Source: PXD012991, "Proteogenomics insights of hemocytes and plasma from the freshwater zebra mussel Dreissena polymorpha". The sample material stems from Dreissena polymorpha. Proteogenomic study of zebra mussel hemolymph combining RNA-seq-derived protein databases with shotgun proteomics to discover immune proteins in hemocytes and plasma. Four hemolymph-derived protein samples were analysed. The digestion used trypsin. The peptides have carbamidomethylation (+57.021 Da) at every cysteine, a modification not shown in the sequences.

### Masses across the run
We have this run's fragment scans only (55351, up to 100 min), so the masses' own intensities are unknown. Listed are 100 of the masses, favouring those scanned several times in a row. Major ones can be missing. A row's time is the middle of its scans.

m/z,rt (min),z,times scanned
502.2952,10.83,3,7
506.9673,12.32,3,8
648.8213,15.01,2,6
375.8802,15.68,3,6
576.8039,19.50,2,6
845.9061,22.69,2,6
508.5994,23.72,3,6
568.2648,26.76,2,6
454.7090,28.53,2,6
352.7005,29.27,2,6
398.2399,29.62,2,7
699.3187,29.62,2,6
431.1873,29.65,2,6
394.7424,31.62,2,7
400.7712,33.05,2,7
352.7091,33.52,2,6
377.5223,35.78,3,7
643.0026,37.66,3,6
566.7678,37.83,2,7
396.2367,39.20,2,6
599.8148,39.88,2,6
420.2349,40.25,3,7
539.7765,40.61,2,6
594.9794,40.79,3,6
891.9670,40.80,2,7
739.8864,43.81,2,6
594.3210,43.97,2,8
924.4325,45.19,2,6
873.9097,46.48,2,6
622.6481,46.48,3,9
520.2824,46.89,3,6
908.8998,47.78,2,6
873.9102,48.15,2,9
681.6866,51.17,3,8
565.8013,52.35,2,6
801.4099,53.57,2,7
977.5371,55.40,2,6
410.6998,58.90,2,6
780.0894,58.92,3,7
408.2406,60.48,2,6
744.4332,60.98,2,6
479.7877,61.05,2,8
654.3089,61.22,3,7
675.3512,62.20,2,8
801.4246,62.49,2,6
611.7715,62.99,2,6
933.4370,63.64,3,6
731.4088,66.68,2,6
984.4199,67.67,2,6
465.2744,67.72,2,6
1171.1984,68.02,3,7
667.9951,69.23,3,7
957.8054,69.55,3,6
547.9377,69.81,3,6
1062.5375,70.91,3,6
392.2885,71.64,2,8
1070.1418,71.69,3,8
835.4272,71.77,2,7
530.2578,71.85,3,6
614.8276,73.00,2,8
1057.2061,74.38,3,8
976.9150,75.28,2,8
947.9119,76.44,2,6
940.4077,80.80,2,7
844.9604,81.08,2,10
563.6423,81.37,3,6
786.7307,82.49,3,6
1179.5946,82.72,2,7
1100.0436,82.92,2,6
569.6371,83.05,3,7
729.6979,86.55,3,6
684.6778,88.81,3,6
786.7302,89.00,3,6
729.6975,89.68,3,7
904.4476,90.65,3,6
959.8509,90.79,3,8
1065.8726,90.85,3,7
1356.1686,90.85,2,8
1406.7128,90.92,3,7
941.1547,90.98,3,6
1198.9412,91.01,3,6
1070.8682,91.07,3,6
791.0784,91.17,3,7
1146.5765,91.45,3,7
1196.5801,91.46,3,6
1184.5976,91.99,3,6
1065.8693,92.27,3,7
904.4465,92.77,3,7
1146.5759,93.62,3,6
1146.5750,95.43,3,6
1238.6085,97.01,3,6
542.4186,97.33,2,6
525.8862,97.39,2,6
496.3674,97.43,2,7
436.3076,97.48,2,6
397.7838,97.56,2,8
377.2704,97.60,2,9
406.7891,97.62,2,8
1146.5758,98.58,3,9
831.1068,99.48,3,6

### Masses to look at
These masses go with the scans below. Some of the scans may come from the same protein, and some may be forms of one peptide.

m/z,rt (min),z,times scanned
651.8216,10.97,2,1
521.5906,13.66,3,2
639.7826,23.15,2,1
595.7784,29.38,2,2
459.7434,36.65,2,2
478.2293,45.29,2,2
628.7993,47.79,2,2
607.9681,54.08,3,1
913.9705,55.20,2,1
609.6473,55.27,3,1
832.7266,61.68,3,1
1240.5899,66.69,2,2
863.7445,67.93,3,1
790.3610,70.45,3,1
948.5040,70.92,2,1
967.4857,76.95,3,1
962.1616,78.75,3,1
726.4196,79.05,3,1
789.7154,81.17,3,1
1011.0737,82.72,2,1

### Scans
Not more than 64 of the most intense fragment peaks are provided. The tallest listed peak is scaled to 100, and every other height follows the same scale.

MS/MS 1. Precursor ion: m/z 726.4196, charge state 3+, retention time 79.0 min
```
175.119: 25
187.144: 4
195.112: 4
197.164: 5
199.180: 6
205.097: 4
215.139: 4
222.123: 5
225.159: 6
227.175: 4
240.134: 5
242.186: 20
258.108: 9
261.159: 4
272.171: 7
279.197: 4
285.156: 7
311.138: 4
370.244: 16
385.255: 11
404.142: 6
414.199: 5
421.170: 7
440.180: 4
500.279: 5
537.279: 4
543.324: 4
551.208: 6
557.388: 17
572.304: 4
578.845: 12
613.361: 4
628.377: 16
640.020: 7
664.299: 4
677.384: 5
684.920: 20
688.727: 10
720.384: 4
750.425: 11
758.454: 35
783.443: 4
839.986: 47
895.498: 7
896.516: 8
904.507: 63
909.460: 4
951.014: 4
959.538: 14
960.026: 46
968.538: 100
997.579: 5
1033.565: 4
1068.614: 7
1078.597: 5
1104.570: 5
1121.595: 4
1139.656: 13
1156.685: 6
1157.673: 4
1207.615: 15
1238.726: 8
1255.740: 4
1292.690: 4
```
Fragment ions: y1 +R 175.119, y4 +IIR 557.388, y4++ 279.197, y9++ 543.324, y10 +A 1156.685, y10++ 578.845, y11 +V 1255.740, y11++ 628.377, y12++ +L 684.920, y13++ +F 758.454, y14++ +Y 839.986, y15++ +E 904.507, y16++ +Q 968.538, y17+++ +K 688.727, b2 +LK 242.186, b3 +Q 370.244, y6-NH3 783.443, y8-NH3 997.579, y9-NH3 1068.614, y10-NH3 1139.656, y11-NH3 1238.726, y15-H2O++ 895.498, y16-H2O++ 959.538, y16-NH3++ 960.026, b2-NH3 225.159, internal TL-CO 187.144, internal II-CO 199.180, internal TL 215.139, internal II 227.175, internal QE 258.108, internal FL 261.159, internal YF 311.138, internal QEY 421.170, internal EYF 440.180
Rank 1: LKQEYFLVAATLQDIIRR
Confidence: confident

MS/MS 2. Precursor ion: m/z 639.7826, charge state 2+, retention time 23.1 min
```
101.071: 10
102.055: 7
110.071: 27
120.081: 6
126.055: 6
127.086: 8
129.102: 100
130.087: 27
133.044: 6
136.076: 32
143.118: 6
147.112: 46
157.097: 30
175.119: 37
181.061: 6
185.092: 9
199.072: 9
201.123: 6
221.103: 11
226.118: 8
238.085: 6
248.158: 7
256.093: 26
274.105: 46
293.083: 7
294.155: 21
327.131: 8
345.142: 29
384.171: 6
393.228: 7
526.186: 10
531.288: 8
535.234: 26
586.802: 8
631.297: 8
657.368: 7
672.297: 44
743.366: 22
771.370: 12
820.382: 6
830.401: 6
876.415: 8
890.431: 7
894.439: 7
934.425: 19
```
Fragment ions: y1 +K 147.112, y5 535.234, y6 +H 672.297, y7 +V 771.370, y8 +Y 934.425, b3 +[+42.0106]-SSG 274.105, b4 +A 345.142, y1-H2O 129.102, y1-NH3 130.087, b2-H2O 199.072, b3-H2O 256.093, b4-H2O 327.131, a1 102.055, imm. H 110.071, imm. Y 136.076
Rank 1: [+42.0106]-SSGAYVHSDADK
Confidence: confident

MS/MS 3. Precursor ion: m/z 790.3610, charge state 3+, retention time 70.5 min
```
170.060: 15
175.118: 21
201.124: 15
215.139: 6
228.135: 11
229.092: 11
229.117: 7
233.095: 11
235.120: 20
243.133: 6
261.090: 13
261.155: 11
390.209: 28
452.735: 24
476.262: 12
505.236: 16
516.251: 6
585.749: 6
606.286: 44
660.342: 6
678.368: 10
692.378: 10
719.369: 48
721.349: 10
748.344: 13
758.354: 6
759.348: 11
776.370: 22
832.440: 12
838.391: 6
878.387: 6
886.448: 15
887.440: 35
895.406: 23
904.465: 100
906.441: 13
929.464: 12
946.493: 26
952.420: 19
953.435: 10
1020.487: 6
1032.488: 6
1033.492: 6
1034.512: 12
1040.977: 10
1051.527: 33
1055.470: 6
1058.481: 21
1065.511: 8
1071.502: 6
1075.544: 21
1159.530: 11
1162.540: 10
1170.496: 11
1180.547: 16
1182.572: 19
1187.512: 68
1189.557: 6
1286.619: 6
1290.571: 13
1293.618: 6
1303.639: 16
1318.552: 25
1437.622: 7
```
Fragment ions: y2 +NK 261.155, y5 +RFQ 692.378, y7 +PD 904.465, y7++ 452.735, y8 +F 1051.527, y9 +M 1182.572, y15++ 1020.487, b2 +NN 229.092, b6 748.344, b7 +F 895.406, b8 +Y 1058.481, b9 +E 1187.512, b10 +M 1318.552, y7-H2O 886.448, y7-NH3 887.440, y8-NH3 1034.512, y10-H2O 1293.618, b7-NH3 878.387, b9-NH3 1170.496, b9-NH3++ 585.749, internal EM-CO 233.095, internal EM 261.090, internal PDRFQN 758.354
Rank 1: NNTFRDFYEMFPDRFQNK
Confidence: confident

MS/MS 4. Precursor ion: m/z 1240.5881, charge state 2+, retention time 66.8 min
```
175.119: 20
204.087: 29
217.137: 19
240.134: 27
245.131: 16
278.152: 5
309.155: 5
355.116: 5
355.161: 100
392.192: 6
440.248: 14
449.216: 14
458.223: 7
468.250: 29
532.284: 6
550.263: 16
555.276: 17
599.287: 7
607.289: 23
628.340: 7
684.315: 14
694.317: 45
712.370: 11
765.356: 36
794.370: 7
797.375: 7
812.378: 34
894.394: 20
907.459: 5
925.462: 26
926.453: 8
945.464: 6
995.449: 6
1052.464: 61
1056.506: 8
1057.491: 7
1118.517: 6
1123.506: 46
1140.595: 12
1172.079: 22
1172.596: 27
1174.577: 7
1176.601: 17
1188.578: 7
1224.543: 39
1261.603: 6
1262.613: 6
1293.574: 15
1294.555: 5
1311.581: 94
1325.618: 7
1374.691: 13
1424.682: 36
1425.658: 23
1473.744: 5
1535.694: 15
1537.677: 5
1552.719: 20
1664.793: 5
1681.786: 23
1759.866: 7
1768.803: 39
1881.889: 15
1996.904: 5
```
Fragment ions: y2 +MK 278.152, y3 +N 392.192, y4 +G 449.216, y5 +T 550.263, y6 +G 607.289, y7 +S 694.317, y8 +A 765.356, y9 +E 894.394, y10 +T 995.449, y11 +G 1052.464, y12 +A 1123.506, y13 +T 1224.543, y14 +S 1311.581, y15 +I 1424.682, y16 +Q 1552.719, y17 +E 1681.786, y18 +S 1768.803, y19 +L 1881.889, y20 +D 1996.904, y23++ +PAA 1118.517, b2 +IM 245.131, b6 599.287, b7 +L 712.370, b10 +SEQ 1056.506, y14-H2O 1293.574, y14-NH3 1294.555, y16-NH3 1535.694, a2 217.137, internal PAA 240.134, internal PAAD 355.161, internal LSEQ 458.223, internal PAADLS 555.276
Rank 1: IMPAADLSEQISTAGTEASGTGNMK
Confidence: confident

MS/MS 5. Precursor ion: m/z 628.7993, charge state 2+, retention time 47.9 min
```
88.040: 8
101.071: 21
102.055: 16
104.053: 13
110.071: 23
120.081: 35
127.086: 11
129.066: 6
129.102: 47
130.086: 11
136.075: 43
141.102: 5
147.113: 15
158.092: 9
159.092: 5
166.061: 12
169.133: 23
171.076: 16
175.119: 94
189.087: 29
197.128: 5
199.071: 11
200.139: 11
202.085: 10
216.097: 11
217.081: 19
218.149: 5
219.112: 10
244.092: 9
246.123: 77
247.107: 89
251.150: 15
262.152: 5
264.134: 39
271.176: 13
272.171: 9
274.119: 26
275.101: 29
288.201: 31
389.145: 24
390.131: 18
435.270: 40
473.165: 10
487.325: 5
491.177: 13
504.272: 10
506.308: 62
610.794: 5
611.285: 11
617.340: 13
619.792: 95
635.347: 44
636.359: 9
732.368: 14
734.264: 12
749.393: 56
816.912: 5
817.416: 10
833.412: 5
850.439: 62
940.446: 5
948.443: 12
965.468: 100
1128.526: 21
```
Fragment ions: y1 +R 175.119, y2 +L 288.201, y3 +F 435.270, y4 +A 506.308, y5 +E 635.347, y6 +N 749.393, y7 +T 850.439, y8 +D 965.468, y9 +Y 1128.526, y1-NH3 158.092, y2-NH3 271.176, y5-H2O 617.340, y6-NH3 732.368, y7-NH3 833.412, y8-NH3 948.443, b2-H2O 274.119, b2-NH3 275.101, b3-H2O 389.145, b3-NH3 390.131, b4-NH3 491.177, b6-NH3 734.264, a1 101.071, a2 264.134, p-H2O++ 619.792, internal DT-CO 189.087, internal DT-H2O 199.071, internal TN 216.097, internal DT 217.081, internal AF 219.112, internal NE 244.092, imm. D 88.040, imm. E 102.055, imm. F 120.081, imm. Y 136.075
Rank 1: QYDTNEAFLR
Confidence: confident

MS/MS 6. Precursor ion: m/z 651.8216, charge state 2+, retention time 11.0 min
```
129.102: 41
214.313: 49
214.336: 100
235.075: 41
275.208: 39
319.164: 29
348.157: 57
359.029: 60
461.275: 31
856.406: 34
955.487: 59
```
Fragment ions: y2 +KK 275.208, y4 +GE 461.275, y7 +EEH 856.406, y8 +V 955.487, b2 +M[+15.9949]S 235.075, b3 +I 348.157, y1-H2O 129.102
Rank 1: M[+15.9949]SIVEEHGEKK
Confidence: confident

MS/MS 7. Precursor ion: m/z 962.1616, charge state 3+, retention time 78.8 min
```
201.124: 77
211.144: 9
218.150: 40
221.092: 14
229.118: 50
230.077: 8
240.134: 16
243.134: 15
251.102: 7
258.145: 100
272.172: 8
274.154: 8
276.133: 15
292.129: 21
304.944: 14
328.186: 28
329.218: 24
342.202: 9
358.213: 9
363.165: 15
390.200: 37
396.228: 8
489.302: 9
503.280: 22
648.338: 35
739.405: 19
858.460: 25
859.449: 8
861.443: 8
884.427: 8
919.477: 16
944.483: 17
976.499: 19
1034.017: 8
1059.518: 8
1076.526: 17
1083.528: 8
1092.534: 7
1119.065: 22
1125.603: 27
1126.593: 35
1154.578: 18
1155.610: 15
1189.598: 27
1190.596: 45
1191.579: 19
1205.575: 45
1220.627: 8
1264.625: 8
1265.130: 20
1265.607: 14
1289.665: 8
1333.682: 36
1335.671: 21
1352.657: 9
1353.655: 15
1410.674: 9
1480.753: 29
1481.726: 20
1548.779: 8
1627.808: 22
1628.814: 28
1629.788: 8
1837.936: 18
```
Fragment ions: y2 +AK 218.150, y4 +GD 390.200, y5 +L 503.280, y8 +NML 861.443, y10 +NT 1076.526, y11 +E 1205.575, y12 +K 1333.682, y13 +F 1480.753, y14 +F 1627.808, y16 +PI 1837.936, y16++ 919.477, y17++ +N 976.499, y18++ +D 1034.017, y19++ +V 1083.528, y20++ +A 1119.065, y21++ +A 1154.578, y23++ +GY 1264.625, b2 +SL 201.124, b3 +G 258.145, b7 648.338, b22++ 1191.579, y9-H2O 944.483, y10-NH3 1059.518, b3-H2O 240.134, b5-H2O 396.228, internal PI 211.144, internal GY 221.092, internal DN 230.077, internal GYA 292.129, internal PIF 358.213, internal GYAA 363.165, y23++ 13C 1265.130, y14 13C 1628.814
Rank 1: SLGVGYAAVDNPIFFKENTNMLLGDAK
Confidence: confident

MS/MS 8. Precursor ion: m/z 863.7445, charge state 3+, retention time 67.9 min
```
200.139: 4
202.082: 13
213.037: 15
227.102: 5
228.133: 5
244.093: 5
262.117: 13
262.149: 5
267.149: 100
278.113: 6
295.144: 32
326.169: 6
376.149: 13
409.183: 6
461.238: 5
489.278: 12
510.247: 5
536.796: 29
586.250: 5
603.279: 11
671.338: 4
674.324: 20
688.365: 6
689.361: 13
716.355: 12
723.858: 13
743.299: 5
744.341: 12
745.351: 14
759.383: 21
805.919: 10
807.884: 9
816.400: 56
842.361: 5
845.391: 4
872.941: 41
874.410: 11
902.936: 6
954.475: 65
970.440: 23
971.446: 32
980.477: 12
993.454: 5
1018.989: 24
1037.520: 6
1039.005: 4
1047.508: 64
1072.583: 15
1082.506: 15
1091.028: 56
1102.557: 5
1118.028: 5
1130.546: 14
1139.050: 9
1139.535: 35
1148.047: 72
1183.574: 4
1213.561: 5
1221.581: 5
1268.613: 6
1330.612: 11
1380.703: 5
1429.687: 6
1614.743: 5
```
Fragment ions: y2 +SR 262.149, y4 +NI 489.278, y6 +AE 689.361, y9 +RNL 1072.583, y9++ 536.796, y11++ +CD 674.324, y12++ +V 723.858, y13++ +A 759.383, y14++ +N 816.400, y15++ +I 872.941, y16++ +Y 954.475, y17++ +E 1018.989, y18++ +G 1047.508, y19++ +S 1091.028, y20++ +N 1148.047, y21++ +F 1221.581, b2 +FF 295.144, b3 +N 409.183, y6-H2O 671.338, y11-NH3 1330.612, y12-NH3 1429.687, y14-NH3 1614.743, y14-NH3++ 807.884, y18-NH3++ 1039.005, y19-NH3++ 1082.506, y20-H2O++ 1139.050, y20-NH3++ 1139.535, a2 267.149, internal IN-CO 200.139, internal NS 202.082, internal IN 228.133, internal EN 244.093, internal FN 262.117
Rank 1: FFNSGEYINAVCDRNLAENISR
Confidence: confident

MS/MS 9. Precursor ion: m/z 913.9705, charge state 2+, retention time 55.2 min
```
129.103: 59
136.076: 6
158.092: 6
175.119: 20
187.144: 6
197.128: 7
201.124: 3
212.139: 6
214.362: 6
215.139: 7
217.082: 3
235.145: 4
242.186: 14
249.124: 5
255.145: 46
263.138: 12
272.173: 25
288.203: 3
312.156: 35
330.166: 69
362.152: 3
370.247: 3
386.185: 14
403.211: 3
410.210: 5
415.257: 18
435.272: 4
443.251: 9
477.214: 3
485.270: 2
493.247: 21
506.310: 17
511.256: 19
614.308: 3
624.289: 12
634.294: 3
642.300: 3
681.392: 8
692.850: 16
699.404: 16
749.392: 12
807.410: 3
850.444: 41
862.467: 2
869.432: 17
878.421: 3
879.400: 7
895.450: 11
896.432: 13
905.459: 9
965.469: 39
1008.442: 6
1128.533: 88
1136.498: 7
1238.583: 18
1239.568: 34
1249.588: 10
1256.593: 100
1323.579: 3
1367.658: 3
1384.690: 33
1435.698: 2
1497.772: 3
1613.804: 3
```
Relative to scan 5, this peptide measures about 570.34 Da heavier. Shared peaks include that scan's y1, y2, y3, y4, y6, y7, y8 and y9.
Fragment ions: y1 +R 175.119, y2 +L 288.203, y3 +F 435.272, y4 +A 506.310, y6 +NE 749.392, y7 +T 850.444, y8 +D 965.469, y9 +Y 1128.533, y10 +Q 1256.593, y11 +K 1384.690, y11++ 692.850, y12 +L 1497.772, b2 +LT 215.139, b3 +D 330.166, b4 +L 443.251, b6 +KQ 699.404, b7 +Y 862.467, y1-NH3 158.092, y10-H2O 1238.583, y10-NH3 1239.568, y11-NH3 1367.658, b2-H2O 197.128, b3-H2O 312.156, b6-H2O 681.392, a2 187.144, a4 415.257, p-NH3++ 905.459, internal TD 217.082, internal LK 242.186, internal LKQ 370.247, internal DLKQ 485.270, imm. Y 136.076
Rank 1: LTDLKQYDTNEAFLR
Confidence: confident

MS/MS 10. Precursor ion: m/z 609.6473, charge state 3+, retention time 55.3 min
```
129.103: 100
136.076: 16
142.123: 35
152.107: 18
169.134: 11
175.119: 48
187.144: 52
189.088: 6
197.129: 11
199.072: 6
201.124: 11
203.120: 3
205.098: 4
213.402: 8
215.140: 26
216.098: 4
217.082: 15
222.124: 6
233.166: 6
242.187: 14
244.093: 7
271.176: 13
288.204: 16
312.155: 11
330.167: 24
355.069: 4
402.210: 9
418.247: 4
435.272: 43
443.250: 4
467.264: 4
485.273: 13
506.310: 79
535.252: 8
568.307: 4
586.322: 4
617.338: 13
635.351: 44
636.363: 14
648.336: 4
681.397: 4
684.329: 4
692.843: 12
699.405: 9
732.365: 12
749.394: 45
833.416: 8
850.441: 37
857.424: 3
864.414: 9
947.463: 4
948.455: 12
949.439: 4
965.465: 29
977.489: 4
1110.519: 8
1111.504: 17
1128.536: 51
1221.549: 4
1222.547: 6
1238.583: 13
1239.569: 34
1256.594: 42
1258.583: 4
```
The same neutral mass as scan 9, at another charge and at about the same time. Recurring here: that scan's y3, y4, y6, y7, y8, y9, y10 and y11++.
Fragment ions: y1 +R 175.119, y2 +L 288.204, y3 +F 435.272, y4 +A 506.310, y5 +E 635.351, y6 +N 749.394, y7 +T 850.441, y8 +D 965.465, y9 +Y 1128.536, y10 +Q 1256.594, y11++ +K 692.843, y14++ +TDL 857.424, b2 +LT 215.140, b3 +D 330.167, b4 +L 443.250, b6 +KQ 699.405, b8 +YD 977.489, y2-NH3 271.176, y3-NH3 418.247, y5-H2O 617.338, y6-NH3 732.365, y7-NH3 833.416, y8-H2O 947.463, y9-H2O 1110.519, y9-NH3 1111.504, y10-H2O 1238.583, y10-NH3 1239.569, y11-NH3++ 684.329, b2-H2O 197.129, b3-H2O 312.155, b6-H2O 681.397, a2 187.144, internal TD-CO 189.088, internal TD-H2O 199.072, internal TN 216.098, internal TD 217.082, internal LK 242.187, internal NE 244.093, internal DLKQ 485.273, internal KQYD 535.252, imm. Y 136.076
Rank 1: LTDLKQYDTNEAFLR
Confidence: confident

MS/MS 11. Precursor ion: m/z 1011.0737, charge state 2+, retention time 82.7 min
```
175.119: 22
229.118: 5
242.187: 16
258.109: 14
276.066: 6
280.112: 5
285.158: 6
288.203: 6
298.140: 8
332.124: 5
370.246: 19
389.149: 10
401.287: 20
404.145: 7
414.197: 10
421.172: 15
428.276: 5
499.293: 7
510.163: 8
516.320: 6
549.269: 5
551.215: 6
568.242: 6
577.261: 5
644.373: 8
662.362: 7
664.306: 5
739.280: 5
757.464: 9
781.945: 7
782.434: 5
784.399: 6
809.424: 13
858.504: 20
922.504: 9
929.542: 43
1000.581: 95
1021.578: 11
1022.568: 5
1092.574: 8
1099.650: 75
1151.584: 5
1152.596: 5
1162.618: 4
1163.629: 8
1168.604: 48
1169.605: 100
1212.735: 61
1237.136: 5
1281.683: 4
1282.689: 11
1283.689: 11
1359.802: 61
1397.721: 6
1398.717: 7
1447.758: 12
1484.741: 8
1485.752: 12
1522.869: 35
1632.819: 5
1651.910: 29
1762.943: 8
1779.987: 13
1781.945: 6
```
Compared with scan 1, this peptide measures about 156.10 Da lighter. Shared peaks include that scan's b2, b3 and y1. Moved by the same mass: that scan's y4 to 401.287 (y3 here), y10 to 1000.581 (y9 here), y11 to 1099.650 (y10 here).
Fragment ions: y1 +R 175.119, y2 +I 288.203, y3 +I 401.287, y4 +D 516.320, y5 +Q 644.373, y6 +L 757.464, y7 +T 858.504, y8 +A 929.542, y9 +A 1000.581, y10 +V 1099.650, y11 +L 1212.735, y12 +F 1359.802, y13 +Y 1522.869, y14 +E 1651.910, y15 +Q 1779.987, b2 +LK 242.187, b3 +Q 370.246, b4 +E 499.293, b5 +Y 662.362, b6 +F 809.424, b7 +L 922.504, b8 +V 1021.578, y15-NH3 1762.943, internal QE 258.109, internal QEY 421.172, internal KQEY 549.269, internal QEYF 568.242
Rank 1: LKQEYFLVAATLQDIIR
Confidence: confident
Probably co-isolated: IDCFSDIPTSVYGEFLR, charge 2, m/z 1009.98; its peaks: b2 229.118, b3 389.149, y6 784.399, y10 1168.604, y11 1281.683

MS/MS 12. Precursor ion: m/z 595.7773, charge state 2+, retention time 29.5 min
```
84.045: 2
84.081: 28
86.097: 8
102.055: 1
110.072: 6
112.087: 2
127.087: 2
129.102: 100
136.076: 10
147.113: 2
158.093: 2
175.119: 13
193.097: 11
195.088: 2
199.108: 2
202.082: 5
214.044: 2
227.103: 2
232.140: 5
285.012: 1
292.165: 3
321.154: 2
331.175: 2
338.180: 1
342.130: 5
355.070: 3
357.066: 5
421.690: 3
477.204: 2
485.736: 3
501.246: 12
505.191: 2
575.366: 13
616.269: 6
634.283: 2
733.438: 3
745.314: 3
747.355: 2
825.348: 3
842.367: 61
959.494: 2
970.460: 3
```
Fragment ions: y1 +R 175.119, y2 +Y 338.180, y3 +Y 501.246, y4 +D 616.269, y5 +E 745.314, y6 +P 842.367, y6++ 421.690, y7 +K 970.460, y7++ 485.736, y1-NH3 158.093, y2-NH3 321.154, y6-NH3 825.348, b3-H2O 331.175, a2 193.097, internal PED 342.130, internal PEDY 505.191, imm. E-H2O 84.045, imm. K-NH3 84.081, imm. E 102.055, imm. R-NH3 112.087, imm. Y 136.076
Rank 1: GYKPEDYYR
Confidence: confident

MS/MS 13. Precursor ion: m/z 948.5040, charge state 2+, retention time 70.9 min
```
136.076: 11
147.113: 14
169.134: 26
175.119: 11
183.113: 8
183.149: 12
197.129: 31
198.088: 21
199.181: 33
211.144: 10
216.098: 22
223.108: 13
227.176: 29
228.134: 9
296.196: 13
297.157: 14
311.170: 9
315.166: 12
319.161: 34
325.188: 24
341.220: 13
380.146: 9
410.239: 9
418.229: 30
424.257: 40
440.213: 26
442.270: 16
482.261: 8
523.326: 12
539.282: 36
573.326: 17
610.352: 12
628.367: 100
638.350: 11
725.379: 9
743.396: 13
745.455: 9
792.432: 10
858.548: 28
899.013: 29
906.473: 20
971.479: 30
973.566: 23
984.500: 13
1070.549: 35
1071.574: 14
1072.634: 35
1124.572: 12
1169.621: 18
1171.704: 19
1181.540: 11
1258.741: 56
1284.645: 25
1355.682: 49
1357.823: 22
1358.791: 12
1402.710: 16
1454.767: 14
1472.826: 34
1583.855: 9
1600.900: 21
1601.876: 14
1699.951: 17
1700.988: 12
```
Fragment ions: y1 +K 147.113, y3 +GD 319.161, y4 +V 418.229, y6 +PI 628.367, y7 +D 743.396, y9 +NN 971.479, y10 +V 1070.549, y11 +V 1169.621, y12 +D 1284.645, y13 +A 1355.682, b2 +LI 227.176, b3 +N 341.220, b4 +T 442.270, y6-H2O 610.352, y7-H2O 725.379, b4-H2O 424.257, b5-H2O 523.326, a2 199.181, internal NTV-H2O 297.157, internal NTV 315.166, internal NDPI 440.213, internal PIVGD 482.261
Rank 1: LINTVADVVNNDPIVGDK
Confidence: confident
Probably co-isolated: VPVQDVSVVDLTVRLEK, charge 2, m/z 948.55; its peaks: b2 197.129, b3 296.196, b5 539.282, b6 638.350, y6 745.455, y8 973.566, y9 1072.634, y10 1171.704, y11 1258.741, y13 1472.826, y14 1600.900, y15 1699.951

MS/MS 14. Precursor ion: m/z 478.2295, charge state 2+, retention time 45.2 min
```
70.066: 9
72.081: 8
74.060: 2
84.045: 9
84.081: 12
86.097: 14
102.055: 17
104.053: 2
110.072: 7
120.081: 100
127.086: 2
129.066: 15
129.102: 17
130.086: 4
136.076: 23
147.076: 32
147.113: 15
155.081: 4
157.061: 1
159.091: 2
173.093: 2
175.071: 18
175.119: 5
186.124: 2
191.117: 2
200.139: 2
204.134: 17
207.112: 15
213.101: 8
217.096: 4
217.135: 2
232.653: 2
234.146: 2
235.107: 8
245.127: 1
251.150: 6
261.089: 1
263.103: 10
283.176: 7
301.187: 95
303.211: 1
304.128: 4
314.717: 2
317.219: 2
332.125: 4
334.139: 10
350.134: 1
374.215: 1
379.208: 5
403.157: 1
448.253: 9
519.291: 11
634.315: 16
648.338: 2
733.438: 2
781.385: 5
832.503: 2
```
Fragment ions: y1 +K 147.113, y2 +G 204.134, y3 +P 301.187, y4 +F 448.253, y5 +A 519.291, y6 +D 634.315, y7 +F 781.385, b2 +SS 175.071, y1-H2O 129.102, y1-NH3 130.086, y2-H2O 186.124, y3-H2O 283.176, b2-H2O 157.061, b3-H2O 304.128, a2 147.076, internal PG-CO 127.086, internal PG 155.081, internal SF-CO 207.112, internal SF-H2O 217.096, internal FP-CO 217.135, internal SF 235.107, internal FP 245.127, internal FD 263.103, internal SFD-H2O 332.125, internal FDA 334.139, internal SFD 350.134, imm. P 70.066, imm. K-NH3 84.081, imm. F 120.081
Rank 1: SSFDAFPGK
Confidence: confident

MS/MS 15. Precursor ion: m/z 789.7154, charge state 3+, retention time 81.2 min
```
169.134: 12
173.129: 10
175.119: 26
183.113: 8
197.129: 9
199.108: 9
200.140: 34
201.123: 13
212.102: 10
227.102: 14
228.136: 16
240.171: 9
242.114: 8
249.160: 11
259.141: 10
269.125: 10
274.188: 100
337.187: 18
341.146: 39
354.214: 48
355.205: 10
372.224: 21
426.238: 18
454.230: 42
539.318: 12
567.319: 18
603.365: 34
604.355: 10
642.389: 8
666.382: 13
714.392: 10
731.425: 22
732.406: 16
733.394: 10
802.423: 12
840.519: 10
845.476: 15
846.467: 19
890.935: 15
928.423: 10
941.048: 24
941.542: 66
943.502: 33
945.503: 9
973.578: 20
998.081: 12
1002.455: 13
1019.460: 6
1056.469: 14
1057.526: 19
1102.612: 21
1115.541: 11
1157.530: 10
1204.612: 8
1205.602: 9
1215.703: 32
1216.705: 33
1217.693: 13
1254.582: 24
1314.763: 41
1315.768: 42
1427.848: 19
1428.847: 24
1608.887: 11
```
Fragment ions: y1 +R 175.119, y5 603.365, y6 +Q 731.425, y8 +PD 943.502, y9 +N 1057.526, y10 +F 1204.612, b2 +NI 228.136, y6-NH3 714.392, a2 200.140
Rank 1: NIMDQINNGYFNPDQPALFR
Confidence: fairly confident

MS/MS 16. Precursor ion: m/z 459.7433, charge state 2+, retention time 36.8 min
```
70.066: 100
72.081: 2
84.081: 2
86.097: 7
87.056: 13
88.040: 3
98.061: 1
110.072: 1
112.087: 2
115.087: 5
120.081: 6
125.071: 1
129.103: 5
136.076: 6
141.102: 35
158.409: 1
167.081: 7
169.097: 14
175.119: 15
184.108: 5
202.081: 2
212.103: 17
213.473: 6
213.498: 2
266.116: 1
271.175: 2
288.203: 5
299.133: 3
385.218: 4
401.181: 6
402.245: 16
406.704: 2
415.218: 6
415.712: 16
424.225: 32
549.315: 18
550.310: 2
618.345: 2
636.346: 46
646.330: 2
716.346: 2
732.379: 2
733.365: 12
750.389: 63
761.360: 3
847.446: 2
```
Fragment ions: y1 +R 175.119, y2 +L 288.203, y3 +N 402.245, y4 +F 549.315, y5 +S 636.346, y6 +N 750.389, y7 +P 847.446, y7++ 424.225, b2 +AP 169.097, y2-NH3 271.175, y3-NH3 385.218, y6-H2O 732.379, y6-NH3 733.365, y7-H2O++ 415.218, y7-NH3++ 415.712, b3-NH3 266.116, a2 141.102, internal PN-CO 184.108, internal NS 202.081, internal PN 212.103, internal PNS 299.133, imm. P 70.066, imm. L/I 86.097, imm. N 87.056, imm. R-NH3 112.087, imm. F 120.081
Rank 1: APNSFNLR
Confidence: confident

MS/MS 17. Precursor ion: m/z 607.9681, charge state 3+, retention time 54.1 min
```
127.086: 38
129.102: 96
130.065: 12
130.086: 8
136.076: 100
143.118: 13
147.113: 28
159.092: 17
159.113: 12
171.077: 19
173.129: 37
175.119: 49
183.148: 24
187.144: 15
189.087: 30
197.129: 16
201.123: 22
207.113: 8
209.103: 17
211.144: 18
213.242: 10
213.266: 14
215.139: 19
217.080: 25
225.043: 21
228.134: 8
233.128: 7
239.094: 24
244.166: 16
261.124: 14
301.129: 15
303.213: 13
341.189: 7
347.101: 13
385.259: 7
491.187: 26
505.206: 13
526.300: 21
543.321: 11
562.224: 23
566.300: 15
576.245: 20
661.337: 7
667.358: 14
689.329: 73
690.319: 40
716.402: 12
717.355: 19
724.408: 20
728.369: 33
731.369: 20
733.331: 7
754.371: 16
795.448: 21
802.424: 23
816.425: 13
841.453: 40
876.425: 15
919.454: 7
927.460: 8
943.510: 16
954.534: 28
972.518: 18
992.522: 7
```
Fragment ions: y4 491.187, y5 +A 562.224, y6 +K[+43.0058] 733.331, b4 505.206, b5 +A 576.245, b6 +L 689.329, b7 +L 802.424, b14++ 816.425, a6 661.337, internal CDA 347.101, imm. Y 136.076
Rank 1: KTCDALLTSVK[+43.0058]AHYGD
Confidence: tentative

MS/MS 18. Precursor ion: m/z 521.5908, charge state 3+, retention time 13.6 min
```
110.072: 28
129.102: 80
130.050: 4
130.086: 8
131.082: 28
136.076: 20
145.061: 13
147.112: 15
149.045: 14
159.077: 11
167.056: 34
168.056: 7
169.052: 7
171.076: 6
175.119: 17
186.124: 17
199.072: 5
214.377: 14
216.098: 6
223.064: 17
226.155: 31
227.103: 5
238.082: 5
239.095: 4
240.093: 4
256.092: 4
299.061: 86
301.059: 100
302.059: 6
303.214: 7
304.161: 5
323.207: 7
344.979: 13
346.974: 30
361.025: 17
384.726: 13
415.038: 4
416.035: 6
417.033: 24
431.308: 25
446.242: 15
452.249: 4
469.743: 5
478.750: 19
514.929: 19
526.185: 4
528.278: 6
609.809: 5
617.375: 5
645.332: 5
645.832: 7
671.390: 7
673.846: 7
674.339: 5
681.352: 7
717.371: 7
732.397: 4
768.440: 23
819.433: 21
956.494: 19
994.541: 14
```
Against scan 2, this peptide measures about 284.20 Da heavier. Recurring here: scan 2's y1. Moved by the same mass: scan 2's y5 to 819.433 (y7 here), y6 to 956.494 (y8 here).
Fragment ions: y1 +K 147.112, y2 +R 303.214, y3 +K 431.308, y5 +AD 617.375, y6 +D 732.397, y7 +S 819.433, y8 +H 956.494, y8++ 478.750, y9++ +V 528.278, y10++ +Y 609.809, y11++ +A 645.332, y12++ +G 673.846, y13++ +S 717.371, b1 +[+42.0106]-S 130.050, y1-H2O 129.102, y1-NH3 130.086, y8-H2O++ 469.743, b2-H2O 199.072, b3-H2O 256.092, imm. H 110.072, imm. Y 136.076, y11++ 13C 645.832
Rank 1: [+42.0106]-SSGAYVHSDADKRK
Confidence: confident
Probably co-isolated: SAGKPKPEPPKPAMK, charge 3, m/z 521.63; its peaks: b2 159.077, b3 216.098, y4 446.242, y6 671.390, y7 768.440, y9 994.541

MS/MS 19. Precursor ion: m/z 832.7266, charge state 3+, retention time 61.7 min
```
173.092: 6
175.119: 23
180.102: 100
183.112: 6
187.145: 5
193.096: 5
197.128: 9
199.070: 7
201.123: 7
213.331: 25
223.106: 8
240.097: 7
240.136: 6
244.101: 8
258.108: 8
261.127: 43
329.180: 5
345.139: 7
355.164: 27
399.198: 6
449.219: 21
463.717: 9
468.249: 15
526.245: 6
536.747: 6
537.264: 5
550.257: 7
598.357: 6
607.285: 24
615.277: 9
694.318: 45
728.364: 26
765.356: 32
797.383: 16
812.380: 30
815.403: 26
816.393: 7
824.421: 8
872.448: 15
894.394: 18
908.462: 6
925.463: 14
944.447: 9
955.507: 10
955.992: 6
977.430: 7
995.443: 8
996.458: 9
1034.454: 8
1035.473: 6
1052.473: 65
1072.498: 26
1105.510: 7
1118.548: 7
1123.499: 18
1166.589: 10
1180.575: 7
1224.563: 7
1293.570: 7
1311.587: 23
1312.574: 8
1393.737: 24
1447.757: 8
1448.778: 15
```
Against scan 4, this peptide measures about 16.00 Da heavier. Shared peaks include that scan's y7, y8, y9, y10, y11, y12, y13 and y14. Shifted by that mass: scan 4's b2 to 261.127, b6 to 615.277, b7 to 728.364, b10 to 1072.498.
Fragment ions: y4 449.219, y5 +T 550.257, y6 +G 607.285, y7 +S 694.318, y8 +A 765.356, y9 +E 894.394, y10 +T 995.443, y11 +G 1052.473, y12 +A 1123.499, y13 +T 1224.563, y14 +S 1311.587, b2 +IM[+15.9949] 261.127, b6 615.277, b7 +L 728.364, b8 +S 815.403, b9 +E 944.447, b10 +Q 1072.498, y10-H2O 977.430, y11-H2O 1034.454, y12-H2O 1105.510, y14-H2O 1293.570, b2-CH4SO 197.128, b8-H2O 797.383, internal TA 173.092, internal LS-H2O 183.112, internal LS 201.123, internal EQ-H2O 240.097, internal PAA 240.136, internal EQ 258.108, internal QIS 329.180, internal SEQ 345.139, internal PAAD 355.164, internal PAADL 468.249
Rank 1: IM[+15.9949]PAADLSEQISTAGTEASGTGNMK
Confidence: confident

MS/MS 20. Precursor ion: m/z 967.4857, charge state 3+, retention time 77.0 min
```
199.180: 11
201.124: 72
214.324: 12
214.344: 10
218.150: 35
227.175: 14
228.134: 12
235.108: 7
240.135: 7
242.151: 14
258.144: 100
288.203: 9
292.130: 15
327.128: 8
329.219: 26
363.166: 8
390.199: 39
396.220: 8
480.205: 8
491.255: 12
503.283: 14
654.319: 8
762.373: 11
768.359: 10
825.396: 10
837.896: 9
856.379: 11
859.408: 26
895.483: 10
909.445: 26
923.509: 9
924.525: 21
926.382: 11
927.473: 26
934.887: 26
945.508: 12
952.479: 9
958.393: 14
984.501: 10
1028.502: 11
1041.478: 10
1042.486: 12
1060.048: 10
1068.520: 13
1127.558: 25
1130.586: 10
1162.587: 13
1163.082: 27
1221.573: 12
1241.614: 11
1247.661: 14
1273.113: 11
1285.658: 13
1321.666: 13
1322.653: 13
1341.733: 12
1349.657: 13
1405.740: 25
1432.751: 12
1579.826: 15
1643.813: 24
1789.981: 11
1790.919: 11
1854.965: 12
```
Compared with scan 7, the neutral mass is about 15.97 Da heavier. Shared peaks include scan 7's b2, b3, y2, y4 and y5. Shifted by that mass, divided by the ion's charge: scan 7's y11 to 1221.573, y12 to 1349.657, y14 to 1643.813, y16++ to 927.473, y17++ to 984.501.
Fragment ions: y2 +AK 218.150, y4 +GD 390.199, y5 +L 503.283, y11 1221.573, y12 +K 1349.657, y14 +FF 1643.813, y16++ +PI 927.473, y17++ +N 984.501, y21++ 1162.587, b2 +SL 201.124, b3 +G 258.144, y13-CH4SO 1432.751, y16-CH4SO++ 895.483, y21-CH4SO++ 1130.586, b3-H2O 240.135, b5-H2O 396.220, b17-H2O 1790.919, internal AAV 242.151, internal GYA 292.130, internal DNP 327.128, internal GYAA 363.166, y21++ 13C 1163.082
Rank 1: SLGVGYAAVDNPIFFKENTNM[+15.9949]LLGDAK
Confidence: fairly confident

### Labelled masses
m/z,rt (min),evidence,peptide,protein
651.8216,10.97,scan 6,M[+15.9949]SIVEEHGEKK,"Alpha-1,4 glucan phosphorylase (A0A9D4KVJ3)"
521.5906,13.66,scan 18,[+42.0106]-SSGAYVHSDADKRK,"Alpha-1,4 glucan phosphorylase (A0A9D4KVJ3)"
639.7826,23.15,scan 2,[+42.0106]-SSGAYVHSDADK,"Alpha-1,4 glucan phosphorylase (A0A9D4KVJ3)"
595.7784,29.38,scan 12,GYKPEDYYR,"Alpha-1,4 glucan phosphorylase (A0A9D4KVJ3)"
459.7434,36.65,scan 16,APNSFNLR,"Alpha-1,4 glucan phosphorylase (A0A9D4KVJ3)"
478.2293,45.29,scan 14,SSFDAFPGK,"Alpha-1,4 glucan phosphorylase (A0A9D4KVJ3)"
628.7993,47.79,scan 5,QYDTNEAFLR,"Alpha-1,4 glucan phosphorylase (A0A9D4KVJ3)"
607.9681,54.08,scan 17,KTCDALLTSVK[+43.0058]AHYGD (uncertain),"proton-translocating NAD(P)(+) transhydrogenase (A0A9D4SBT4), if the peptide is right"
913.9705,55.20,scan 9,LTDLKQYDTNEAFLR,"Alpha-1,4 glucan phosphorylase (A0A9D4KVJ3)"
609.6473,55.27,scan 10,LTDLKQYDTNEAFLR,"Alpha-1,4 glucan phosphorylase (A0A9D4KVJ3)"
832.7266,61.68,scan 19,IM[+15.9949]PAADLSEQISTAGTEASGTGNMK,"Alpha-1,4 glucan phosphorylase (A0A9D4KVJ3)"
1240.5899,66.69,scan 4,IMPAADLSEQISTAGTEASGTGNMK,"Alpha-1,4 glucan phosphorylase (A0A9D4KVJ3)"
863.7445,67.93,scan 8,FFNSGEYINAVCDRNLAENISR,"Alpha-1,4 glucan phosphorylase (A0A9D4KVJ3)"
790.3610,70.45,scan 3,NNTFRDFYEMFPDRFQNK,"Alpha-1,4 glucan phosphorylase (A0A9D4KVJ3)"
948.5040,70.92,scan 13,LINTVADVVNNDPIVGDK,"Alpha-1,4 glucan phosphorylase (A0A9D4KVJ3)"
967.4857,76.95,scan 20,SLGVGYAAVDNPIFFKENTNM[+15.9949]LLGDAK,proton-translocating NAD(P)(+) transhydrogenase (A0A9D4SBT4)
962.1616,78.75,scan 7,SLGVGYAAVDNPIFFKENTNMLLGDAK,proton-translocating NAD(P)(+) transhydrogenase (A0A9D4SBT4)
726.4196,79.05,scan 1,LKQEYFLVAATLQDIIRR,"Alpha-1,4 glucan phosphorylase (A0A9D4KVJ3)"
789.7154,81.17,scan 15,NIMDQINNGYFNPDQPALFR,"a variant or close relative of Alpha-1,4 glucan phosphorylase (A0A9D4KVJ3)"
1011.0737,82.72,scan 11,LKQEYFLVAATLQDIIR,"Alpha-1,4 glucan phosphorylase (A0A9D4KVJ3)"

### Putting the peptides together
- Scans 1, 2, 3, 4, 5, 6, 8, 9, 10, 11, 12, 13, 14, 15, 16, 18 and 19: 15 peptides of Alpha-1,4 glucan phosphorylase (DPMN_089212, A0A9D4KVJ3) or of its close relatives.